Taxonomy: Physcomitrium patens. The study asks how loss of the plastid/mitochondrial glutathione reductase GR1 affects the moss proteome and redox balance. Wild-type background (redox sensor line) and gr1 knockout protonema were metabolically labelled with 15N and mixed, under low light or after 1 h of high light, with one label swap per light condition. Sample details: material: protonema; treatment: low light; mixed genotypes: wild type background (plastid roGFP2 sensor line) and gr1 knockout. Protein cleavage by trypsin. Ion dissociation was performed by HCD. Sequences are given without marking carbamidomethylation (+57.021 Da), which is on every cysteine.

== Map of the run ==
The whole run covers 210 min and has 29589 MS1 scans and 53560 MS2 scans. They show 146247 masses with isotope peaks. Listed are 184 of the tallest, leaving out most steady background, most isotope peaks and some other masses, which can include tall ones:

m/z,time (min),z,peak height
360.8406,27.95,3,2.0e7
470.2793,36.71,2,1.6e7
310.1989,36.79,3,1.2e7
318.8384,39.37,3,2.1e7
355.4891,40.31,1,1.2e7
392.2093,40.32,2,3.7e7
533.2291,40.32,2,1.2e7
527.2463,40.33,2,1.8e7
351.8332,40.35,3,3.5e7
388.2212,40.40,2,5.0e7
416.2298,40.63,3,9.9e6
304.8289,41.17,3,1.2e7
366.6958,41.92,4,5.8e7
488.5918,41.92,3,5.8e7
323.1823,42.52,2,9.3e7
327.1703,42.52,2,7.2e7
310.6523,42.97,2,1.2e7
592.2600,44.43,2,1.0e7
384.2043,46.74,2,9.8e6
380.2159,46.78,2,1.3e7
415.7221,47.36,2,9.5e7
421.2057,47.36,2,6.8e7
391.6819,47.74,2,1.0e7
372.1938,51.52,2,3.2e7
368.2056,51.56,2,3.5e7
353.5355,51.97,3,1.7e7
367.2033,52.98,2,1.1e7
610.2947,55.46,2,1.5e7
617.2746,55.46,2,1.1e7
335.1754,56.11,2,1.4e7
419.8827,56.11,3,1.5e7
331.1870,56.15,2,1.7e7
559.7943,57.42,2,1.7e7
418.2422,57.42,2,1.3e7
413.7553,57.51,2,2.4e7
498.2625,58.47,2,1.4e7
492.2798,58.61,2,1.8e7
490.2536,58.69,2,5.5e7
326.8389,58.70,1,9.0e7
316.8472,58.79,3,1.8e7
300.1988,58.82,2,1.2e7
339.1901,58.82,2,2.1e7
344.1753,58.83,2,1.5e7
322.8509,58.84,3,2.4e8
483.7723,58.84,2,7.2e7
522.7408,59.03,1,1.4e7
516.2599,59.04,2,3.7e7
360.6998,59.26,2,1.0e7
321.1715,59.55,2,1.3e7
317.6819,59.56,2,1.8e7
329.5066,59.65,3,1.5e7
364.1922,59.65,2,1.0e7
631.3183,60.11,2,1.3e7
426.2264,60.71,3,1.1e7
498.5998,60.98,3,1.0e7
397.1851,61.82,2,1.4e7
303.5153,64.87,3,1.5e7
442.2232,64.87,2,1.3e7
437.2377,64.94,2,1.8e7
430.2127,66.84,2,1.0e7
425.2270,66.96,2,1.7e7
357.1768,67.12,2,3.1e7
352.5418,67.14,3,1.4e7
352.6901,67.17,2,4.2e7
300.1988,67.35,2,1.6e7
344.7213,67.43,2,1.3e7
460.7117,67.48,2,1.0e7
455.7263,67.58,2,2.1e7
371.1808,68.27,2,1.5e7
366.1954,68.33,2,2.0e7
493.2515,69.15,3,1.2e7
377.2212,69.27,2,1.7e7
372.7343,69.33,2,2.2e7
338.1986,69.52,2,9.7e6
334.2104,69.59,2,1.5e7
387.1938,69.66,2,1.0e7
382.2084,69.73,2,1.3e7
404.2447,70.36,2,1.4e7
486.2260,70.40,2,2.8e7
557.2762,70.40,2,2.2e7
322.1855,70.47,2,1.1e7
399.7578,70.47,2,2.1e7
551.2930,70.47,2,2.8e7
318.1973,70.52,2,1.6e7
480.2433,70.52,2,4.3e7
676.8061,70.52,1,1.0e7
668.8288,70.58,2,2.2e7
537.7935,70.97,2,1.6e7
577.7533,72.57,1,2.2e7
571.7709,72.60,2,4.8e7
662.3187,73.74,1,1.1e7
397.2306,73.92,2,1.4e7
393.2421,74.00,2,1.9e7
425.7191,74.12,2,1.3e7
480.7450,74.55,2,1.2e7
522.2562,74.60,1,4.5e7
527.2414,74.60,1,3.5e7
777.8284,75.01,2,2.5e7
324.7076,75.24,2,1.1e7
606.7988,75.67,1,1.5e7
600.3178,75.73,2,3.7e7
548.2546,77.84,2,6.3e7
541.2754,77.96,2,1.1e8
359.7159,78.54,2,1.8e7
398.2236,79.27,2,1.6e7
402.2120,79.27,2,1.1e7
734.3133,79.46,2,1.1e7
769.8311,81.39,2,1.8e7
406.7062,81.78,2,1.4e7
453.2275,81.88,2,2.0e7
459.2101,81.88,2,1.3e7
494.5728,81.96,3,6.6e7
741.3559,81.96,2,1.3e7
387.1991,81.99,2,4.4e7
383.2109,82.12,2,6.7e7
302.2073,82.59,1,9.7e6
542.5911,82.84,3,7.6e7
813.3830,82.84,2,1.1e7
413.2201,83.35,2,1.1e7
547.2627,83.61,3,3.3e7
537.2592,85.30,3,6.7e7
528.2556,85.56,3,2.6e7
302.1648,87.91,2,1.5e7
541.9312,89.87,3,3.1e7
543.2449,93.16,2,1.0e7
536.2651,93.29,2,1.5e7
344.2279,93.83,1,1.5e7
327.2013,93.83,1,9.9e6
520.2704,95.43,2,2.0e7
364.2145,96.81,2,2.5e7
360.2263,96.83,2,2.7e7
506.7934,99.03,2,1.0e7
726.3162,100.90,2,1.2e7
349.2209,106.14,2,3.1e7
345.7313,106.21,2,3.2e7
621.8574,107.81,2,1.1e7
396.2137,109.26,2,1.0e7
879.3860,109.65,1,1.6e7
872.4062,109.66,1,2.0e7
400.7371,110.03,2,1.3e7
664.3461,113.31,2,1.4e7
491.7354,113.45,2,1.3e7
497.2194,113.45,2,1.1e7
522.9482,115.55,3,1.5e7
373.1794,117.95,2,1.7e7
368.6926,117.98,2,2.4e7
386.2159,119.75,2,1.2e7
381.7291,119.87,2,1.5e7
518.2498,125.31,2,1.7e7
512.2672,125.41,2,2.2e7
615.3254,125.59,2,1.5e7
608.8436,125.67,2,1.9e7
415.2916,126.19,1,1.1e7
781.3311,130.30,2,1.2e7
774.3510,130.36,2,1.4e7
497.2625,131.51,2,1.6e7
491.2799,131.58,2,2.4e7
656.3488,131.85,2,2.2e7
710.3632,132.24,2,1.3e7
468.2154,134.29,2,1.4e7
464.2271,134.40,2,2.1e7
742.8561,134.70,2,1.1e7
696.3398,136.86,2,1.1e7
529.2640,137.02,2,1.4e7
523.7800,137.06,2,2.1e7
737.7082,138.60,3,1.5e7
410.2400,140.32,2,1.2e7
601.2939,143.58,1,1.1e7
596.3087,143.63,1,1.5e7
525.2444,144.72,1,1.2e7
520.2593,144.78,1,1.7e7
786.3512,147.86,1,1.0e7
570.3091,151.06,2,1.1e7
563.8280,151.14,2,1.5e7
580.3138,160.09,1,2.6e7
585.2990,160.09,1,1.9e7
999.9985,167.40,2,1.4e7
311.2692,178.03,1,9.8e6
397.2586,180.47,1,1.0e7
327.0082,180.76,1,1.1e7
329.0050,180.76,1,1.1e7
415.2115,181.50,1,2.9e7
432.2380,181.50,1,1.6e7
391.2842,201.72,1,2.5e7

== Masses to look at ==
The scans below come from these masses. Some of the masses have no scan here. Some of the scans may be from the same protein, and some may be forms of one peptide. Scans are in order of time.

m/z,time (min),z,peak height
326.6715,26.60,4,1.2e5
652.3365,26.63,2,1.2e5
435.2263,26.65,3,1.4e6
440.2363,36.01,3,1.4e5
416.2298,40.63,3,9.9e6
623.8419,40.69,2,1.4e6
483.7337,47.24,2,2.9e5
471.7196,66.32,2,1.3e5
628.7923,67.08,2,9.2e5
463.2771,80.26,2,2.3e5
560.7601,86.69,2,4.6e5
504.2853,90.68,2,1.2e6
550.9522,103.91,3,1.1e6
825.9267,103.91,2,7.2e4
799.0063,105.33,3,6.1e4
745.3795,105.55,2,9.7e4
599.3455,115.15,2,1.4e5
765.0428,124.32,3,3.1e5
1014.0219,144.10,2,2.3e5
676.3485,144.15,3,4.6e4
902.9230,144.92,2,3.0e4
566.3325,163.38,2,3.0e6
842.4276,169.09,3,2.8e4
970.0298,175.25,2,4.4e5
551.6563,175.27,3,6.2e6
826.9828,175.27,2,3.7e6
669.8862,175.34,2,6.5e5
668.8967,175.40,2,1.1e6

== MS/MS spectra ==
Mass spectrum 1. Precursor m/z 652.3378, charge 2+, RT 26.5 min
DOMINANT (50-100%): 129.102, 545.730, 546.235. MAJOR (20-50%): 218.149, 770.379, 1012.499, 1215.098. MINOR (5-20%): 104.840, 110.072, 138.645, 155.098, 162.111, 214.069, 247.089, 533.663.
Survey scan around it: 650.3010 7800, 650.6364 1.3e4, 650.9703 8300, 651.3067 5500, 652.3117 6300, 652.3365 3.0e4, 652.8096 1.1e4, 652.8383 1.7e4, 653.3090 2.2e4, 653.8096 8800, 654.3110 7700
Matches:
1. KYIEAGASEHAK (fairly confident, 90%)
Source protein: H(+)-exporting diphosphatase (PHYPA_000091, A0A2K1L6L4)
Assigned peaks: y1-H2O at 129.102, y8 at 770.379, y2 at 218.149, y10 at 1012.499, imm. H at 110.072

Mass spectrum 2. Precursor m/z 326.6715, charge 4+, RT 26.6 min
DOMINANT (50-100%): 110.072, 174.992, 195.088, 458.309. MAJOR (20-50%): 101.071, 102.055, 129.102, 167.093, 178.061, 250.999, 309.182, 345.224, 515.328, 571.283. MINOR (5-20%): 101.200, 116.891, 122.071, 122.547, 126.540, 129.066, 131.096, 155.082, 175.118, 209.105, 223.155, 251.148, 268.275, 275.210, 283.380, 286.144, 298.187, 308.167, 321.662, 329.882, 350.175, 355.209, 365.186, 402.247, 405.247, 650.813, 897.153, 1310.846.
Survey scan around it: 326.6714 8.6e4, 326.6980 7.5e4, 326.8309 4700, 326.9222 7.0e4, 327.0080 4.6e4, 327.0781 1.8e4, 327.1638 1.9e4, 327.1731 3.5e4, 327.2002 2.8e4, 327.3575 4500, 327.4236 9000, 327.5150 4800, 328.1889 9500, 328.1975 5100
Matches:
1. KYIEAGASEHAK (fairly confident, 90%)
Source protein: H(+)-exporting diphosphatase (PHYPA_000091, A0A2K1L6L4)
Assigned peaks: imm. H at 110.072, y1-H2O at 129.102, y5 at 571.283, imm. E at 102.055, y3 at 355.209, y7²⁺ at 350.175, b3 at 405.247, y5²⁺ at 286.144, y6²⁺ at 321.662

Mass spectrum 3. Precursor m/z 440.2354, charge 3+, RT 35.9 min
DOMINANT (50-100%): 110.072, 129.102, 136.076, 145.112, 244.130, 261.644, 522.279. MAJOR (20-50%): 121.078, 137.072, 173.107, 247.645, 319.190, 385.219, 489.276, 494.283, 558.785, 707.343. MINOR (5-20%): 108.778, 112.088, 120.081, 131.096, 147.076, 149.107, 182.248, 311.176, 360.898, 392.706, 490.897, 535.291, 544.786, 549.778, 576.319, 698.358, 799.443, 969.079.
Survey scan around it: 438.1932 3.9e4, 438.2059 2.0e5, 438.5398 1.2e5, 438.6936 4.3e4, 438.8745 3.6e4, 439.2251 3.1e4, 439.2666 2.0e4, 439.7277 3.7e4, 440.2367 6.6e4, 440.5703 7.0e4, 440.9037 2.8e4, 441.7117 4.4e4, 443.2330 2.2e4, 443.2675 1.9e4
Matches: no reliable match

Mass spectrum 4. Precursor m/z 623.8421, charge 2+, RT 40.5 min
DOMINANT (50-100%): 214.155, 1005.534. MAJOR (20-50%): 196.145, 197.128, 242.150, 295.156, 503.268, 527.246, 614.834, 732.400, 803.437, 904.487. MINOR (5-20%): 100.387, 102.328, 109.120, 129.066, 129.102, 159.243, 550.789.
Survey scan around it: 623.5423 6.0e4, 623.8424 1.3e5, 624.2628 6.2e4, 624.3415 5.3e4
Matches:
1. QITTASDNLRK (confident, 99%)
Source protein: Uncharacterized protein (LOC112291799, A0A2K1JIX3)
Assigned peaks: y9 at 1005.534, a2 at 214.155, precursor-H2O²⁺ at 614.834, y6 at 732.400, y7 at 803.437, b2 at 242.150, y8 at 904.487, y9²⁺ at 503.268, b10²⁺ at 550.789, y1-H2O at 129.102

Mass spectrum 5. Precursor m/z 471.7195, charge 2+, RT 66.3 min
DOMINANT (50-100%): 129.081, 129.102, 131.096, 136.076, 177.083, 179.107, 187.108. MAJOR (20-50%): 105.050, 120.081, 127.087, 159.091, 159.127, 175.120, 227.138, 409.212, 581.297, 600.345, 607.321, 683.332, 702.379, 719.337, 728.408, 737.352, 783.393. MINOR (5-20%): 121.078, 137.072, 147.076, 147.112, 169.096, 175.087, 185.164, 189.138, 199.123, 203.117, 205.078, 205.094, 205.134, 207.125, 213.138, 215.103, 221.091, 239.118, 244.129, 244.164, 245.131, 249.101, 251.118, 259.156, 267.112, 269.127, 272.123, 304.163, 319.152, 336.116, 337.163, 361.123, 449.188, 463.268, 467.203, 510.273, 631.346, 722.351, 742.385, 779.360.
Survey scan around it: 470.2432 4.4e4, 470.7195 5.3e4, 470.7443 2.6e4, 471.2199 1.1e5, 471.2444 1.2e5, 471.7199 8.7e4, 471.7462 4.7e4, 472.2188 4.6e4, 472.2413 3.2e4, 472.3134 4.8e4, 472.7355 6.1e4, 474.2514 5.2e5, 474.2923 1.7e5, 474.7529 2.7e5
Matches:
1. YGDPTFSR (confident, 99%)
Source protein: Helicase ATP-binding domain-containing protein (LOC112282469, A0A2K1KLE9)
Assigned peaks: imm. Y at 136.076, y5 at 607.321, y1 at 175.120, y3 at 409.212, imm. F at 120.081, b2 at 221.091, y7 at 779.360, y5²⁺ at 304.163, y6 at 722.351, y4 at 510.273, b3 at 336.116

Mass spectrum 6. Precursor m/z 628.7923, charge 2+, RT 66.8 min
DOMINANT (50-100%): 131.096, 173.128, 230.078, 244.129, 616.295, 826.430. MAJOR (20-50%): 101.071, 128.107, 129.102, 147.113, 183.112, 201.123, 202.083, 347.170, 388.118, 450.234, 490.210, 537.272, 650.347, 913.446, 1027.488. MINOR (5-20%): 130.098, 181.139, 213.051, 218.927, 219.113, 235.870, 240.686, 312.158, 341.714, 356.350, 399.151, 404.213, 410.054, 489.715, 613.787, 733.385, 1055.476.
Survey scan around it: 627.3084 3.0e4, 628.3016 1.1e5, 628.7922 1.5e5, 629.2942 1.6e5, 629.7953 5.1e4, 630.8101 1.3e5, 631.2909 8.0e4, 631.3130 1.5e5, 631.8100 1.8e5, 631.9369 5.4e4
Matches:
1. NDNSPLPDADAK (confident, 99%)
Source protein: Uncharacterized protein (LOC112291799, A0A2K1JIX3)
Assigned peaks: y6 at 616.295, b2 at 230.078, y8 at 826.430, y2-NH3 at 201.123, y1 at 147.113, a2 at 202.083, y1-H2O at 129.102, int(PDAD) at 399.151, y4 at 404.213, b2-NH3 at 213.051

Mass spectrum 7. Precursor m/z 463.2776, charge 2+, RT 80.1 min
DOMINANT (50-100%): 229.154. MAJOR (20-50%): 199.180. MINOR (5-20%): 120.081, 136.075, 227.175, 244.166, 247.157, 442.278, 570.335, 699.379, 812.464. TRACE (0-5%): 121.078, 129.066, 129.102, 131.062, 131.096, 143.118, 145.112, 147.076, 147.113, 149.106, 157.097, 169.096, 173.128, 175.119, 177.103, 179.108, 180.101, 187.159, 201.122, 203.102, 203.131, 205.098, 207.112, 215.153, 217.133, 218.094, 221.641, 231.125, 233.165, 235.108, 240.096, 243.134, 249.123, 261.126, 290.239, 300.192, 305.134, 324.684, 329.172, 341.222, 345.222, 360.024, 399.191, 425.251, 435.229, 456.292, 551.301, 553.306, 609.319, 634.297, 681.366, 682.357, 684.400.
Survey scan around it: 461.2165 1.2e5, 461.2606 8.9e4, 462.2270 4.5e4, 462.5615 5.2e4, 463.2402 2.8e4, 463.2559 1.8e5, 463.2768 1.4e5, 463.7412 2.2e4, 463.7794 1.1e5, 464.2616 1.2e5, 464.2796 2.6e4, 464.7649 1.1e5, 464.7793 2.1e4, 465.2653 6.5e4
Matches:
1. LLEQPGIR (confident, 99%)
Source protein: Isocitrate lyase (LOC112279180, A0A7I4D678)
Assigned peaks: a2 at 199.180, y6 at 699.379, y4 at 442.278, b2 at 227.175, y7 at 812.464, y5 at 570.335, y1 at 175.119, y3 at 345.222, y4-NH3 at 425.251, y4²⁺ at 221.641, y6-NH3 at 682.357, y5-NH3 at 553.306, y6-H2O at 681.366

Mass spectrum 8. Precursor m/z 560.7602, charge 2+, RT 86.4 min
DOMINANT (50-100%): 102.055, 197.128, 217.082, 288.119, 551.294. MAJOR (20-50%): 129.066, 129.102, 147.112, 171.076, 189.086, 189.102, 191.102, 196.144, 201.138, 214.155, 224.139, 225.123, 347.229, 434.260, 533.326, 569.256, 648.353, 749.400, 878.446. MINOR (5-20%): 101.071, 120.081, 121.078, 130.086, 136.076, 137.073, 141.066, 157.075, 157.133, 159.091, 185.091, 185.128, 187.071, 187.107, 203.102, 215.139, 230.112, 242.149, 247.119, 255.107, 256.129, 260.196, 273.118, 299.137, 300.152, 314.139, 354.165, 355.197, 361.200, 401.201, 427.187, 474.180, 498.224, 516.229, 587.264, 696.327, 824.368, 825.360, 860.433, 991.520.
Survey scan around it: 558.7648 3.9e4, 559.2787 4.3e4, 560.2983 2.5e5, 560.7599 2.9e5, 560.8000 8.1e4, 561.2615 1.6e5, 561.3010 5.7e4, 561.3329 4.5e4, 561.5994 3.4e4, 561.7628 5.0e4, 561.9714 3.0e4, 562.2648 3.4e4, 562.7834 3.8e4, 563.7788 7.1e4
Matches:
1. TDALDAAGNTTA (confident, 99%)
Source protein: H(+)-exporting diphosphatase (PHYPA_000091, A0A2K1L6L4)
Assigned peaks: b2 at 217.082, b3 at 288.119, y2 at 191.102, b6-H2O at 569.256, a2 at 189.086, b5 at 516.229, b6 at 587.264, int(DAL) at 300.152, int(GNT-H2O) at 255.107, b4 at 401.201, int(GNT) at 273.118

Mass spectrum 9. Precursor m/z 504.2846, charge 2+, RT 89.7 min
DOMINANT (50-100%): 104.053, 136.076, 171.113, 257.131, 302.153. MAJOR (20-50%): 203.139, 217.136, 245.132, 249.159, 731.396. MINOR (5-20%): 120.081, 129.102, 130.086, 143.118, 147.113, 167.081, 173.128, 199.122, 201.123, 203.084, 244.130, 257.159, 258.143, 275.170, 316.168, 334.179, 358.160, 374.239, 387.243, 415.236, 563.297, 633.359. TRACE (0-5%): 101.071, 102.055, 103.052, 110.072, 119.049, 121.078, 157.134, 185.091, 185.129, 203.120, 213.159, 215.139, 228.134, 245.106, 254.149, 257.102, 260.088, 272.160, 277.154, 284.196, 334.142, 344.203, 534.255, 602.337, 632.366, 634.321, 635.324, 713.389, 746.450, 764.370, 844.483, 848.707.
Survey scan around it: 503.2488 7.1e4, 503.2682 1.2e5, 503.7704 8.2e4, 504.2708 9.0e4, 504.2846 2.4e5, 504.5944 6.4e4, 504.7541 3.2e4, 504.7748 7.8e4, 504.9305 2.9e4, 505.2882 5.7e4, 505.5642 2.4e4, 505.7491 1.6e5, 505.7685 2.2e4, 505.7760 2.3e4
Matches: unknown

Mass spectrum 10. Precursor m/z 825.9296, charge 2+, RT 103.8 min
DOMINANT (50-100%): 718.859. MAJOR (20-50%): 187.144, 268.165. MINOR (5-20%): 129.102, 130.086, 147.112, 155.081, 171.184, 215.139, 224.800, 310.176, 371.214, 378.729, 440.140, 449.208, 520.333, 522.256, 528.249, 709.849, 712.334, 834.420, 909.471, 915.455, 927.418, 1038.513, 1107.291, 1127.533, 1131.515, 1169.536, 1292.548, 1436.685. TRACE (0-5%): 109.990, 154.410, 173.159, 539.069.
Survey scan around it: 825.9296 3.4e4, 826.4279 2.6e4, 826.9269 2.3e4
Matches:
1. TIPGLMEGTTKPDYK (fairly confident, 90%)
Source protein: H(+)-exporting diphosphatase (PHYPA_000091, A0A2K1L6L4)
Assigned peaks: y13²⁺ at 718.859, a2 at 187.144, int(IPG) at 268.165, y2 at 310.176, y4 at 522.256, int(PG) at 155.081, y10 at 1169.536, b2 at 215.139, y1 at 147.112, y8 at 909.471, y9 at 1038.513, y13-H2O²⁺ at 709.849, y1-H2O at 129.102, y1-NH3 at 130.086, int(PGLME) at 528.249

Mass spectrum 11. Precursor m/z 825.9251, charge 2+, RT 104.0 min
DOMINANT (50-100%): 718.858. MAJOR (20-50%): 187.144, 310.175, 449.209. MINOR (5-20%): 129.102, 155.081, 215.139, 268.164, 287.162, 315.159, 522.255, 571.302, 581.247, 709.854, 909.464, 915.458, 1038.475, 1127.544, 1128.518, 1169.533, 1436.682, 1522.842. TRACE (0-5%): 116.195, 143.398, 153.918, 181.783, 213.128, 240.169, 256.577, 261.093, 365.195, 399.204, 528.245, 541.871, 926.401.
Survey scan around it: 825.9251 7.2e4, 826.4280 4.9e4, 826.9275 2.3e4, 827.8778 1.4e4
Same precursor as scan 10 and at about the same time. Recurring here: scan 10's b2, y2, y4, y8, y10 and y13²⁺.
Matches:
1. TIPGLMEGTTKPDYK (fairly confident, 90%)
Source protein: H(+)-exporting diphosphatase (PHYPA_000091, A0A2K1L6L4)
Assigned peaks: y13²⁺ at 718.858, a2 at 187.144, y2 at 310.175, int(IPG) at 268.164, y13 at 1436.682, int(PG) at 155.081, y4 at 522.255, y10 at 1169.533, y13-H2O²⁺ at 709.854, y8 at 909.464, b2 at 215.139, y1-H2O at 129.102, int(PGLM) at 399.204, int(PGLME) at 528.245

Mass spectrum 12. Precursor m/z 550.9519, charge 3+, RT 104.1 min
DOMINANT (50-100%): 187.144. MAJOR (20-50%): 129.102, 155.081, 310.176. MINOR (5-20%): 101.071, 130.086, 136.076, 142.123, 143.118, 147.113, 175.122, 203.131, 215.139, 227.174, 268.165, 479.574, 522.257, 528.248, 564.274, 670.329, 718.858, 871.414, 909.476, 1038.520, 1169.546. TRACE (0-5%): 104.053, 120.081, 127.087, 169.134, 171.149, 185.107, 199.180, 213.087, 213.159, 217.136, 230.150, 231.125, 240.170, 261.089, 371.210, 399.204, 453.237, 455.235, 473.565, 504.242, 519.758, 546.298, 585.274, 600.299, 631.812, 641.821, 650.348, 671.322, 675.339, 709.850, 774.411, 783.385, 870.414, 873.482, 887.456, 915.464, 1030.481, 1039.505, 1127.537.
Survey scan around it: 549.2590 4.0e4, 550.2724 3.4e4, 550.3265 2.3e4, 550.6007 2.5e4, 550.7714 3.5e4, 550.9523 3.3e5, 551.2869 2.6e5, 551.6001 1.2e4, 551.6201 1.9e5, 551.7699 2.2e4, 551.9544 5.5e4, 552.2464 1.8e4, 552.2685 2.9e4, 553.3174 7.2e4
The same neutral mass as scan 11, at another charge and at about the same time. Recurring here: that scan's b2, y2, y4, y8, y10 and y13²⁺.
Matches:
1. TIPGLMEGTTKPDYK (confident, 99%)
Source protein: H(+)-exporting diphosphatase (PHYPA_000091, A0A2K1L6L4)
Assigned peaks: a2 at 187.144, y2 at 310.176, y1-H2O at 129.102, int(PG) at 155.081, y13²⁺ at 718.858, y13³⁺ at 479.574, int(IPG) at 268.165, y4 at 522.257, b2 at 215.139, y1 at 147.113, y8 at 909.476, y12²⁺ at 670.329, y9 at 1038.520, y10 at 1169.546, imm. Y at 136.076, y1-NH3 at 130.086, int(PGLME) at 528.248, int(PGLM) at 399.204, y11²⁺ at 641.821, y10²⁺ at 585.274, imm. M at 104.053, int(TK) at 230.150, int(PD) at 213.087, int(PG-CO) at 127.087, y13-H2O²⁺ at 709.850, y5 at 650.348, int(ME) at 261.089, y4-H2O at 504.242, y9²⁺ at 519.758, y8²⁺ at 455.235

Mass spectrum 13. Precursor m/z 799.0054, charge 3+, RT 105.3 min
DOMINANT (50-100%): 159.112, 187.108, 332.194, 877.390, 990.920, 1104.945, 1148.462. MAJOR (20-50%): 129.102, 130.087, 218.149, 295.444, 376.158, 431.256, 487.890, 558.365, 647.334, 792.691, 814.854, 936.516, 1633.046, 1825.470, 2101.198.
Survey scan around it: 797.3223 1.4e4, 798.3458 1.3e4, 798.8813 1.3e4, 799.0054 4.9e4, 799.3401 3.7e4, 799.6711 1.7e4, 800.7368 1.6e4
Matches:
1. VSNN[Deamidated]GYMHVDEDGVDDSEVNAK (leaning, 75%)
2. VSN[Deamidated]NGYMHVDEDGVDDSEVNAK (doubtful, 15%)
Source protein: a variant or close relative of H(+)-exporting diphosphatase (PHYPA_000091, A0A2K1L6L4)
Assigned peaks, taking the likeliest candidate: a2 at 159.112, y8 at 877.390, y20²⁺ at 1104.945, y3 at 332.194, y21²⁺ at 1148.462, b2 at 187.108, y15²⁺ at 814.854, y6 at 647.334, y1-H2O at 129.102, y2 at 218.149, y4 at 431.256, y1-NH3 at 130.087

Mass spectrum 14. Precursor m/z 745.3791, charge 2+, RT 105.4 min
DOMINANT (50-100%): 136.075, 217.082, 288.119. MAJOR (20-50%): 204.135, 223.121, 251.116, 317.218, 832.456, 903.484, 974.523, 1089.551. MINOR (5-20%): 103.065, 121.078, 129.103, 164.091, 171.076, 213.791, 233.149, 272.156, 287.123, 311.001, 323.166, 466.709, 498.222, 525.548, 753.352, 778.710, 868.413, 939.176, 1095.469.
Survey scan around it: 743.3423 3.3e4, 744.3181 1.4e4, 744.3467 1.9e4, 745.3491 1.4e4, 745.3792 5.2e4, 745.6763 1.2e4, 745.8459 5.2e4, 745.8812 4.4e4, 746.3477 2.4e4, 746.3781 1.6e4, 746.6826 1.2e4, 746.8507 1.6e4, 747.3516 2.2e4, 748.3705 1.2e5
Matches:
1. TDALDAAGNTTAAIGK (confident, 99%)
Source protein: H(+)-exporting diphosphatase (PHYPA_000091, A0A2K1L6L4)
Assigned peaks: b3 at 288.119, b2 at 217.082, y2 at 204.135, y9 at 832.456, y10 at 903.484, y11 at 974.523, y12 at 1089.551, y3 at 317.218, y1-H2O at 129.103, b5-H2O at 498.222

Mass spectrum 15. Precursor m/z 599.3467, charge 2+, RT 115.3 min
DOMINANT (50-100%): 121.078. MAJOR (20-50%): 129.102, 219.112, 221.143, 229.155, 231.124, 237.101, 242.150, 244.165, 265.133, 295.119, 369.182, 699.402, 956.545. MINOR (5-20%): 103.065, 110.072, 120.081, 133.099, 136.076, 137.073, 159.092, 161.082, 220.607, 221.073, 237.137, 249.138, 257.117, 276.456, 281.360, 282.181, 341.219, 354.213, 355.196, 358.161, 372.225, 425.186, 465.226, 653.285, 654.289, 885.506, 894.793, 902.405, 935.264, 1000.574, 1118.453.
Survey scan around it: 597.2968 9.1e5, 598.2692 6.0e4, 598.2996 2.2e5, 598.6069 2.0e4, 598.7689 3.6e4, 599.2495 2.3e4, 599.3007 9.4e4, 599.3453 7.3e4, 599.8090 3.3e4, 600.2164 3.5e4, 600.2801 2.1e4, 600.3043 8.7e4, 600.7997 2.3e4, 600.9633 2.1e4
Matches:
1. AGIASVDVIQPK (fairly confident, 90%)
Source protein: H(+)-exporting diphosphatase (PHYPA_000091, A0A2K1L6L4)
Assigned peaks: b3 at 242.150, y9 at 956.545, y1-H2O at 129.102, y6 at 699.402, y2 at 244.165, y8 at 885.506, y3-NH3 at 355.196, y3-H2O at 354.213, y3 at 372.225

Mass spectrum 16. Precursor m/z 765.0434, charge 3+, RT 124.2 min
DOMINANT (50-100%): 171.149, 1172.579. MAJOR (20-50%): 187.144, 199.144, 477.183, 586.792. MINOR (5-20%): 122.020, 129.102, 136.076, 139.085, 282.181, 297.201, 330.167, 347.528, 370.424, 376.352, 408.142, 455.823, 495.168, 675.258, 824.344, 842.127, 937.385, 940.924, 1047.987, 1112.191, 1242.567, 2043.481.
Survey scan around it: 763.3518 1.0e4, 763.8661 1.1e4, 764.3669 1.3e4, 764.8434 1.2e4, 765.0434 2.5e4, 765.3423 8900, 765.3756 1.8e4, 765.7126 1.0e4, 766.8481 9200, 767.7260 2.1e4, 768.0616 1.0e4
Matches:
1. VVTIDSYEDVPENDEEALKK (tentative, 60%)
Source protein: Granulins domain-containing protein (LOC112296134, A9TQW9), if the peptide is right
Assigned peaks: y10 at 1172.579, a2 at 171.149, b2 at 199.144, y10²⁺ at 586.792, imm. Y at 136.076, int(DSYE) at 495.168, y18²⁺ at 1047.987, int(TID) at 330.167, y16²⁺ at 940.924, y1-H2O at 129.102, b3-H2O at 282.181, int(YED) at 408.142

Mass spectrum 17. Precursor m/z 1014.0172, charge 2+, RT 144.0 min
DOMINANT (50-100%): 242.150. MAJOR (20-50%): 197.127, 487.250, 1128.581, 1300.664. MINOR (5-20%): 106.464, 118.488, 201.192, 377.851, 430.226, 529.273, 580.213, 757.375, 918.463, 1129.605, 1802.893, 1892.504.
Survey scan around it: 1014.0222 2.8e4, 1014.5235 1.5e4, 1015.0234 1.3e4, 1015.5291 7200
Matches:
1. AAVIGDTVGDPLKDTSGPSLN (fairly confident, 90%)
Source protein: H(+)-exporting diphosphatase (PHYPA_000091, A0A2K1L6L4)
Assigned peaks: b3 at 242.150, y11 at 1128.581, y5 at 487.250, y13 at 1300.664, y9 at 918.463, y4 at 430.226

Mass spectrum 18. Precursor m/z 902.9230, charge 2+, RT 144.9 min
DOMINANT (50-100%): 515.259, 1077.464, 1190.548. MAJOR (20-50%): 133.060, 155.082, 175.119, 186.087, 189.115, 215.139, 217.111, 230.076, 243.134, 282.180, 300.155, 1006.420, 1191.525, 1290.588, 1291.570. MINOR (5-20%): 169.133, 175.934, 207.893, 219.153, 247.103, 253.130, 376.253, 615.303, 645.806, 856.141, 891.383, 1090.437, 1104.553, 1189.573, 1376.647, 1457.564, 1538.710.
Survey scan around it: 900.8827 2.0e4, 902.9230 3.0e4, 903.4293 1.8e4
Matches:
1. LEGESVLADFNDPAGDR (confident, 99%)
Source protein: Isocitrate lyase (LOC112279180, A0A7I4D678)
Assigned peaks: y5 at 515.259, y11 at 1190.548, y10 at 1077.464, b12 at 1290.588, y9 at 1006.420, b2 at 243.134, b3 at 300.155, y1 at 175.119, a2 at 215.139, int(ND) at 230.076, y13 at 1376.647, b6 at 615.303

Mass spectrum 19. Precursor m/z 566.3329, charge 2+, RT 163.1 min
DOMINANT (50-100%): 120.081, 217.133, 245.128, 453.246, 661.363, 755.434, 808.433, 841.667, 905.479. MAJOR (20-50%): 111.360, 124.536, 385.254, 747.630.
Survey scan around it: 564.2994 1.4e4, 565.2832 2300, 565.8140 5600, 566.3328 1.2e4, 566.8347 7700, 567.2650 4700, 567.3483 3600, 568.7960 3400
Matches:
1. LIPFFEPIR (confident, 99%)
Source protein: Uncharacterized protein (LOC112291799, A0A2K1JIX3)
Assigned peaks: y5 at 661.363, int(PF-CO) at 217.133, int(PF) at 245.128, imm. F at 120.081, y6 at 808.433, y7 at 905.479, y7²⁺ at 453.246, y3 at 385.254

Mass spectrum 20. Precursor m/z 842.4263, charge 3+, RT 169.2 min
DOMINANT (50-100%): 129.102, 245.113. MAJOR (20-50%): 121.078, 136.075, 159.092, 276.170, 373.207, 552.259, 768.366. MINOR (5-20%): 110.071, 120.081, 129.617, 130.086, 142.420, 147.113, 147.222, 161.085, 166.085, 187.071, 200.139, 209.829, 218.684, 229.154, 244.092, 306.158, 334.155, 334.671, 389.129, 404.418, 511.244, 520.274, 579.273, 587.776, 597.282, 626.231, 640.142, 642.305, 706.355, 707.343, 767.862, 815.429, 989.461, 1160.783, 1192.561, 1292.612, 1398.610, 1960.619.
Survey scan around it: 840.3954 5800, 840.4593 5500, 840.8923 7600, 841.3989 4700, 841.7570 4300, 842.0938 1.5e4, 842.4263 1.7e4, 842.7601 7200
Matches: unassigned

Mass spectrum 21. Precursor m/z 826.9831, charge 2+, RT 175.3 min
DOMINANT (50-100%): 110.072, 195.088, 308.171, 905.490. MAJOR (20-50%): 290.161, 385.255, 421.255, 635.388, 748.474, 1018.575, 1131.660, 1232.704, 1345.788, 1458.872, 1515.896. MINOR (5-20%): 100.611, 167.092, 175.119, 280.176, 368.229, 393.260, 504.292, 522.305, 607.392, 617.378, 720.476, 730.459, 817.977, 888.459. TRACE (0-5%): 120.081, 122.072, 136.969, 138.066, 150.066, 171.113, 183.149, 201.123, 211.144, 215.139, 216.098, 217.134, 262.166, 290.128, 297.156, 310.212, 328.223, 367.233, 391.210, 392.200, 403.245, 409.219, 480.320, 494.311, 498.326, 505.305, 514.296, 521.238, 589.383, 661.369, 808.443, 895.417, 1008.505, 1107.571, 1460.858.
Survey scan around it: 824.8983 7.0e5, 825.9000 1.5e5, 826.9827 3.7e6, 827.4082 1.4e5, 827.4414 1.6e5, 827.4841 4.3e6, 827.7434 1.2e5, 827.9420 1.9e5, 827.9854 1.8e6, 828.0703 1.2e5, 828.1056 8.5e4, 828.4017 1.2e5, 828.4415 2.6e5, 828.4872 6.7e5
Relative to scan 19, this peptide measures about 521.30 Da heavier. The peaks in common include scan 19's y3, y5, y6 and y7.
Matches:
1. HGLLTLIPFFEPIR (confident, 99%)
Source protein: Uncharacterized protein (LOC112291799, A0A2K1JIX3)
Assigned peaks: y7 at 905.490, b2 at 195.088, imm. H at 110.072, b3 at 308.171, b3-H2O at 290.161, y10 at 1232.704, y11 at 1345.788, y8 at 1018.575, b4 at 421.255, y9 at 1131.660, b6 at 635.388, y3 at 385.255, y13 at 1515.896, b7 at 748.474, y12 at 1458.872, b6-H2O at 617.378, b5-H2O at 504.292, b5 at 522.305, precursor-H2O²⁺ at 817.977, y1 at 175.119, a2 at 167.092, a7 at 720.476, a4 at 393.260, y3-NH3 at 368.229, b7-H2O at 730.459, a6 at 607.392, a3 at 280.176, y7-NH3 at 888.459, imm. F at 120.081, int(PFFE) at 521.238, y6 at 808.443, y4 at 514.296, y5 at 661.369, int(LLT) at 328.223, int(LT) at 215.139, a5 at 494.311, int(IP-CO) at 183.149, int(PFF) at 392.200, int(GL) at 171.113, int(LLT-H2O) at 310.212, int(IP) at 211.144, b4-H2O at 403.245

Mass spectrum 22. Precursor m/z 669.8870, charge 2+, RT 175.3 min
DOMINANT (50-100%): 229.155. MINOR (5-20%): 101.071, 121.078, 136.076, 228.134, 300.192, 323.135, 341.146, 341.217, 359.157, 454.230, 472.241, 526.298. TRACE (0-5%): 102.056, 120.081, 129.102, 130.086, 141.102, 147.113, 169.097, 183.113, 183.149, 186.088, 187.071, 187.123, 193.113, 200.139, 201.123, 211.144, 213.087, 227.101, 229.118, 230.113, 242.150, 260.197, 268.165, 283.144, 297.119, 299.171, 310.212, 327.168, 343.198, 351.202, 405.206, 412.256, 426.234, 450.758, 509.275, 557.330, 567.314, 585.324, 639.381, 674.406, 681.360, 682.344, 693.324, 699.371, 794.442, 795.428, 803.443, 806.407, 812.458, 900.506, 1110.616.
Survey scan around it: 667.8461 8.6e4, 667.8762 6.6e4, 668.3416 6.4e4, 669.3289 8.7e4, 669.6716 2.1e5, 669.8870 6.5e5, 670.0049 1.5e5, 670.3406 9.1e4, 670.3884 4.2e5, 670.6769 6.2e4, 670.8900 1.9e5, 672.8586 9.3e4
Matches:
1. ETQLINIINAPL (confident, 99%)
Source protein: Uncharacterized protein (LOC112291799, A0A2K1JIX3)
Assigned peaks: y2 at 229.155, int(IN) at 228.134, b3-H2O at 341.146, y3 at 300.192, int(LIN) at 341.217, b4-H2O at 454.230, b3 at 359.157, b4 at 472.241, imm. Q at 101.071, b7 at 812.458, int(IN-CO) at 200.139, b6 at 699.371, b7-H2O at 794.442, int(AP) at 169.097, b5-H2O at 567.314, int(INA) at 299.171, b5 at 585.324, int(TQ) at 230.113, b6-NH3 at 682.344, b7-NH3 at 795.428, b2-H2O at 213.087, int(AP-CO) at 141.102, y2-H2O at 211.144, int(QL) at 242.150, a1 at 102.056, a5 at 557.330, int(NA) at 186.088, b6-H2O at 681.360, int(IINA) at 412.256, int(TQL) at 343.198, b10 at 1110.616

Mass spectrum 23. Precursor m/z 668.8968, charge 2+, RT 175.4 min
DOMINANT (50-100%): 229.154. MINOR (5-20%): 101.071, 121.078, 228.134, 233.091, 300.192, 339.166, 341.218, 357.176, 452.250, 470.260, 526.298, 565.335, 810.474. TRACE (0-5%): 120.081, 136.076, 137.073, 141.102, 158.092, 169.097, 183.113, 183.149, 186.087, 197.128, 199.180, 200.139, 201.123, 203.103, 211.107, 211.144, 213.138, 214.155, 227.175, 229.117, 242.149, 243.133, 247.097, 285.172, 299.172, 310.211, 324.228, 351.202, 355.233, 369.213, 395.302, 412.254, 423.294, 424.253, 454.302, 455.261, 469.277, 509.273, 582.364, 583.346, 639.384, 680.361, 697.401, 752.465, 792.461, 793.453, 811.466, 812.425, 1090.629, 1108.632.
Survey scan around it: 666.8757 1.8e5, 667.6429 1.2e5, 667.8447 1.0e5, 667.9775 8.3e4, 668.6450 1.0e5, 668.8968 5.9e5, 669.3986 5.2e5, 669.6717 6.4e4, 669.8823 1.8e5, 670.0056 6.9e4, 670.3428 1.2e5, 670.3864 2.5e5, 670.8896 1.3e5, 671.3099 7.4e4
Matches:
1. EVQLINIINAPL (confident, 99%)
Source protein: Uncharacterized protein (LOC112291799, A0A2K1JIX3)
Assigned peaks: y2 at 229.154, b3-H2O at 339.166, b3 at 357.176, int(VQ) at 228.134, b4 at 470.260, int(VQL) at 341.218, b4-H2O at 452.250, y3 at 300.192, b7 at 810.474, imm. Q at 101.071, b5-H2O at 565.335, a2 at 201.123, b5 at 583.346, b2-H2O at 211.107, int(AP) at 169.097, int(VQ-CO) at 200.139, b7-H2O at 792.461, int(INA) at 299.172, int(LI) at 227.175, int(VQLI) at 454.302, y2-H2O at 211.144, b7-NH3 at 793.453, int(AP-CO) at 141.102, b2 at 229.117, int(LI-CO) at 199.180, int(QL) at 242.149, int(NA) at 186.087, int(QLI) at 355.233, b10 at 1108.632, int(IINA) at 412.254, b6-NH3 at 680.361, int(NIIN) at 455.261, int(NA-CO) at 158.092, int(QLIN) at 469.277, int(QL-CO) at 214.155, b10-H2O at 1090.629

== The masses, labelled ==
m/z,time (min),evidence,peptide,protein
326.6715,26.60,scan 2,KYIEAGASEHAK,H(+)-exporting diphosphatase (A0A2K1L6L4)
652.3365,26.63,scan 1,KYIEAGASEHAK,H(+)-exporting diphosphatase (A0A2K1L6L4)
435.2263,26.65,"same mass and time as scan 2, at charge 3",KYIEAGASEHAK,H(+)-exporting diphosphatase (A0A2K1L6L4)
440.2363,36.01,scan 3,unlabelled,-
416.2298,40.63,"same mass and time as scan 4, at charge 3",QITTASDNLRK,Uncharacterized protein (A0A2K1JIX3)
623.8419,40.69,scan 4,QITTASDNLRK,Uncharacterized protein (A0A2K1JIX3)
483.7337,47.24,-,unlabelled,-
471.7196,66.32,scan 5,YGDPTFSR,Helicase ATP-binding domain-containing protein (A0A2K1KLE9)
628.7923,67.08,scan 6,NDNSPLPDADAK,Uncharacterized protein (A0A2K1JIX3)
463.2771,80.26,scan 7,LLEQPGIR,Isocitrate lyase (A0A7I4D678)
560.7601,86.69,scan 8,TDALDAAGNTTA,H(+)-exporting diphosphatase (A0A2K1L6L4)
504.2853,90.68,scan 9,unlabelled,-
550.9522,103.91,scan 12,TIPGLMEGTTKPDYK,H(+)-exporting diphosphatase (A0A2K1L6L4)
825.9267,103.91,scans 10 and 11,TIPGLMEGTTKPDYK,H(+)-exporting diphosphatase (A0A2K1L6L4)
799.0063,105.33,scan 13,VSNN[Deamidated]GYMHVDEDGVDDSEVNAK (uncertain),a variant or close relative of H(+)-exporting diphosphatase (A0A2K1L6L4)
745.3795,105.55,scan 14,TDALDAAGNTTAAIGK,H(+)-exporting diphosphatase (A0A2K1L6L4)
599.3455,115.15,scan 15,AGIASVDVIQPK,H(+)-exporting diphosphatase (A0A2K1L6L4)
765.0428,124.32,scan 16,VVTIDSYEDVPENDEEALKK (uncertain),"Granulins domain-containing protein (A9TQW9), if the peptide is right"
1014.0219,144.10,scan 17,AAVIGDTVGDPLKDTSGPSLN,H(+)-exporting diphosphatase (A0A2K1L6L4)
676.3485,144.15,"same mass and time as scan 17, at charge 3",AAVIGDTVGDPLKDTSGPSLN,H(+)-exporting diphosphatase (A0A2K1L6L4)
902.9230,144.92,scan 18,LEGESVLADFNDPAGDR,Isocitrate lyase (A0A7I4D678)
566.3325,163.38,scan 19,LIPFFEPIR,Uncharacterized protein (A0A2K1JIX3)
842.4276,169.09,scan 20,unlabelled,-
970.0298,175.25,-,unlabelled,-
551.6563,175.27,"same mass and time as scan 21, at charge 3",HGLLTLIPFFEPIR,Uncharacterized protein (A0A2K1JIX3)
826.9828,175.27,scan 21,HGLLTLIPFFEPIR,Uncharacterized protein (A0A2K1JIX3)
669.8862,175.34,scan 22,ETQLINIINAPL,Uncharacterized protein (A0A2K1JIX3)
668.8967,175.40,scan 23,EVQLINIINAPL,Uncharacterized protein (A0A2K1JIX3)

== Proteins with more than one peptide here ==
- Scans 1, 2, 8, 10, 11, 12, 13, 14, 15 and 17: 7 peptides of H(+)-exporting diphosphatase (PHYPA_000091, A0A2K1L6L4) or of its close relatives.
- Scans 4, 6, 19, 21, 22 and 23: 6 peptides of Uncharacterized protein (LOC112291799, A0A2K1JIX3). These scans cover residues 37-59, 89-100, 124-137 and 219-230 of its 543 residues.
- Scans 7 and 18: 2 peptides of Isocitrate lyase (LOC112279180, A0A7I4D678). These scans cover residues 101-108 and 503-519 of its 525 residues.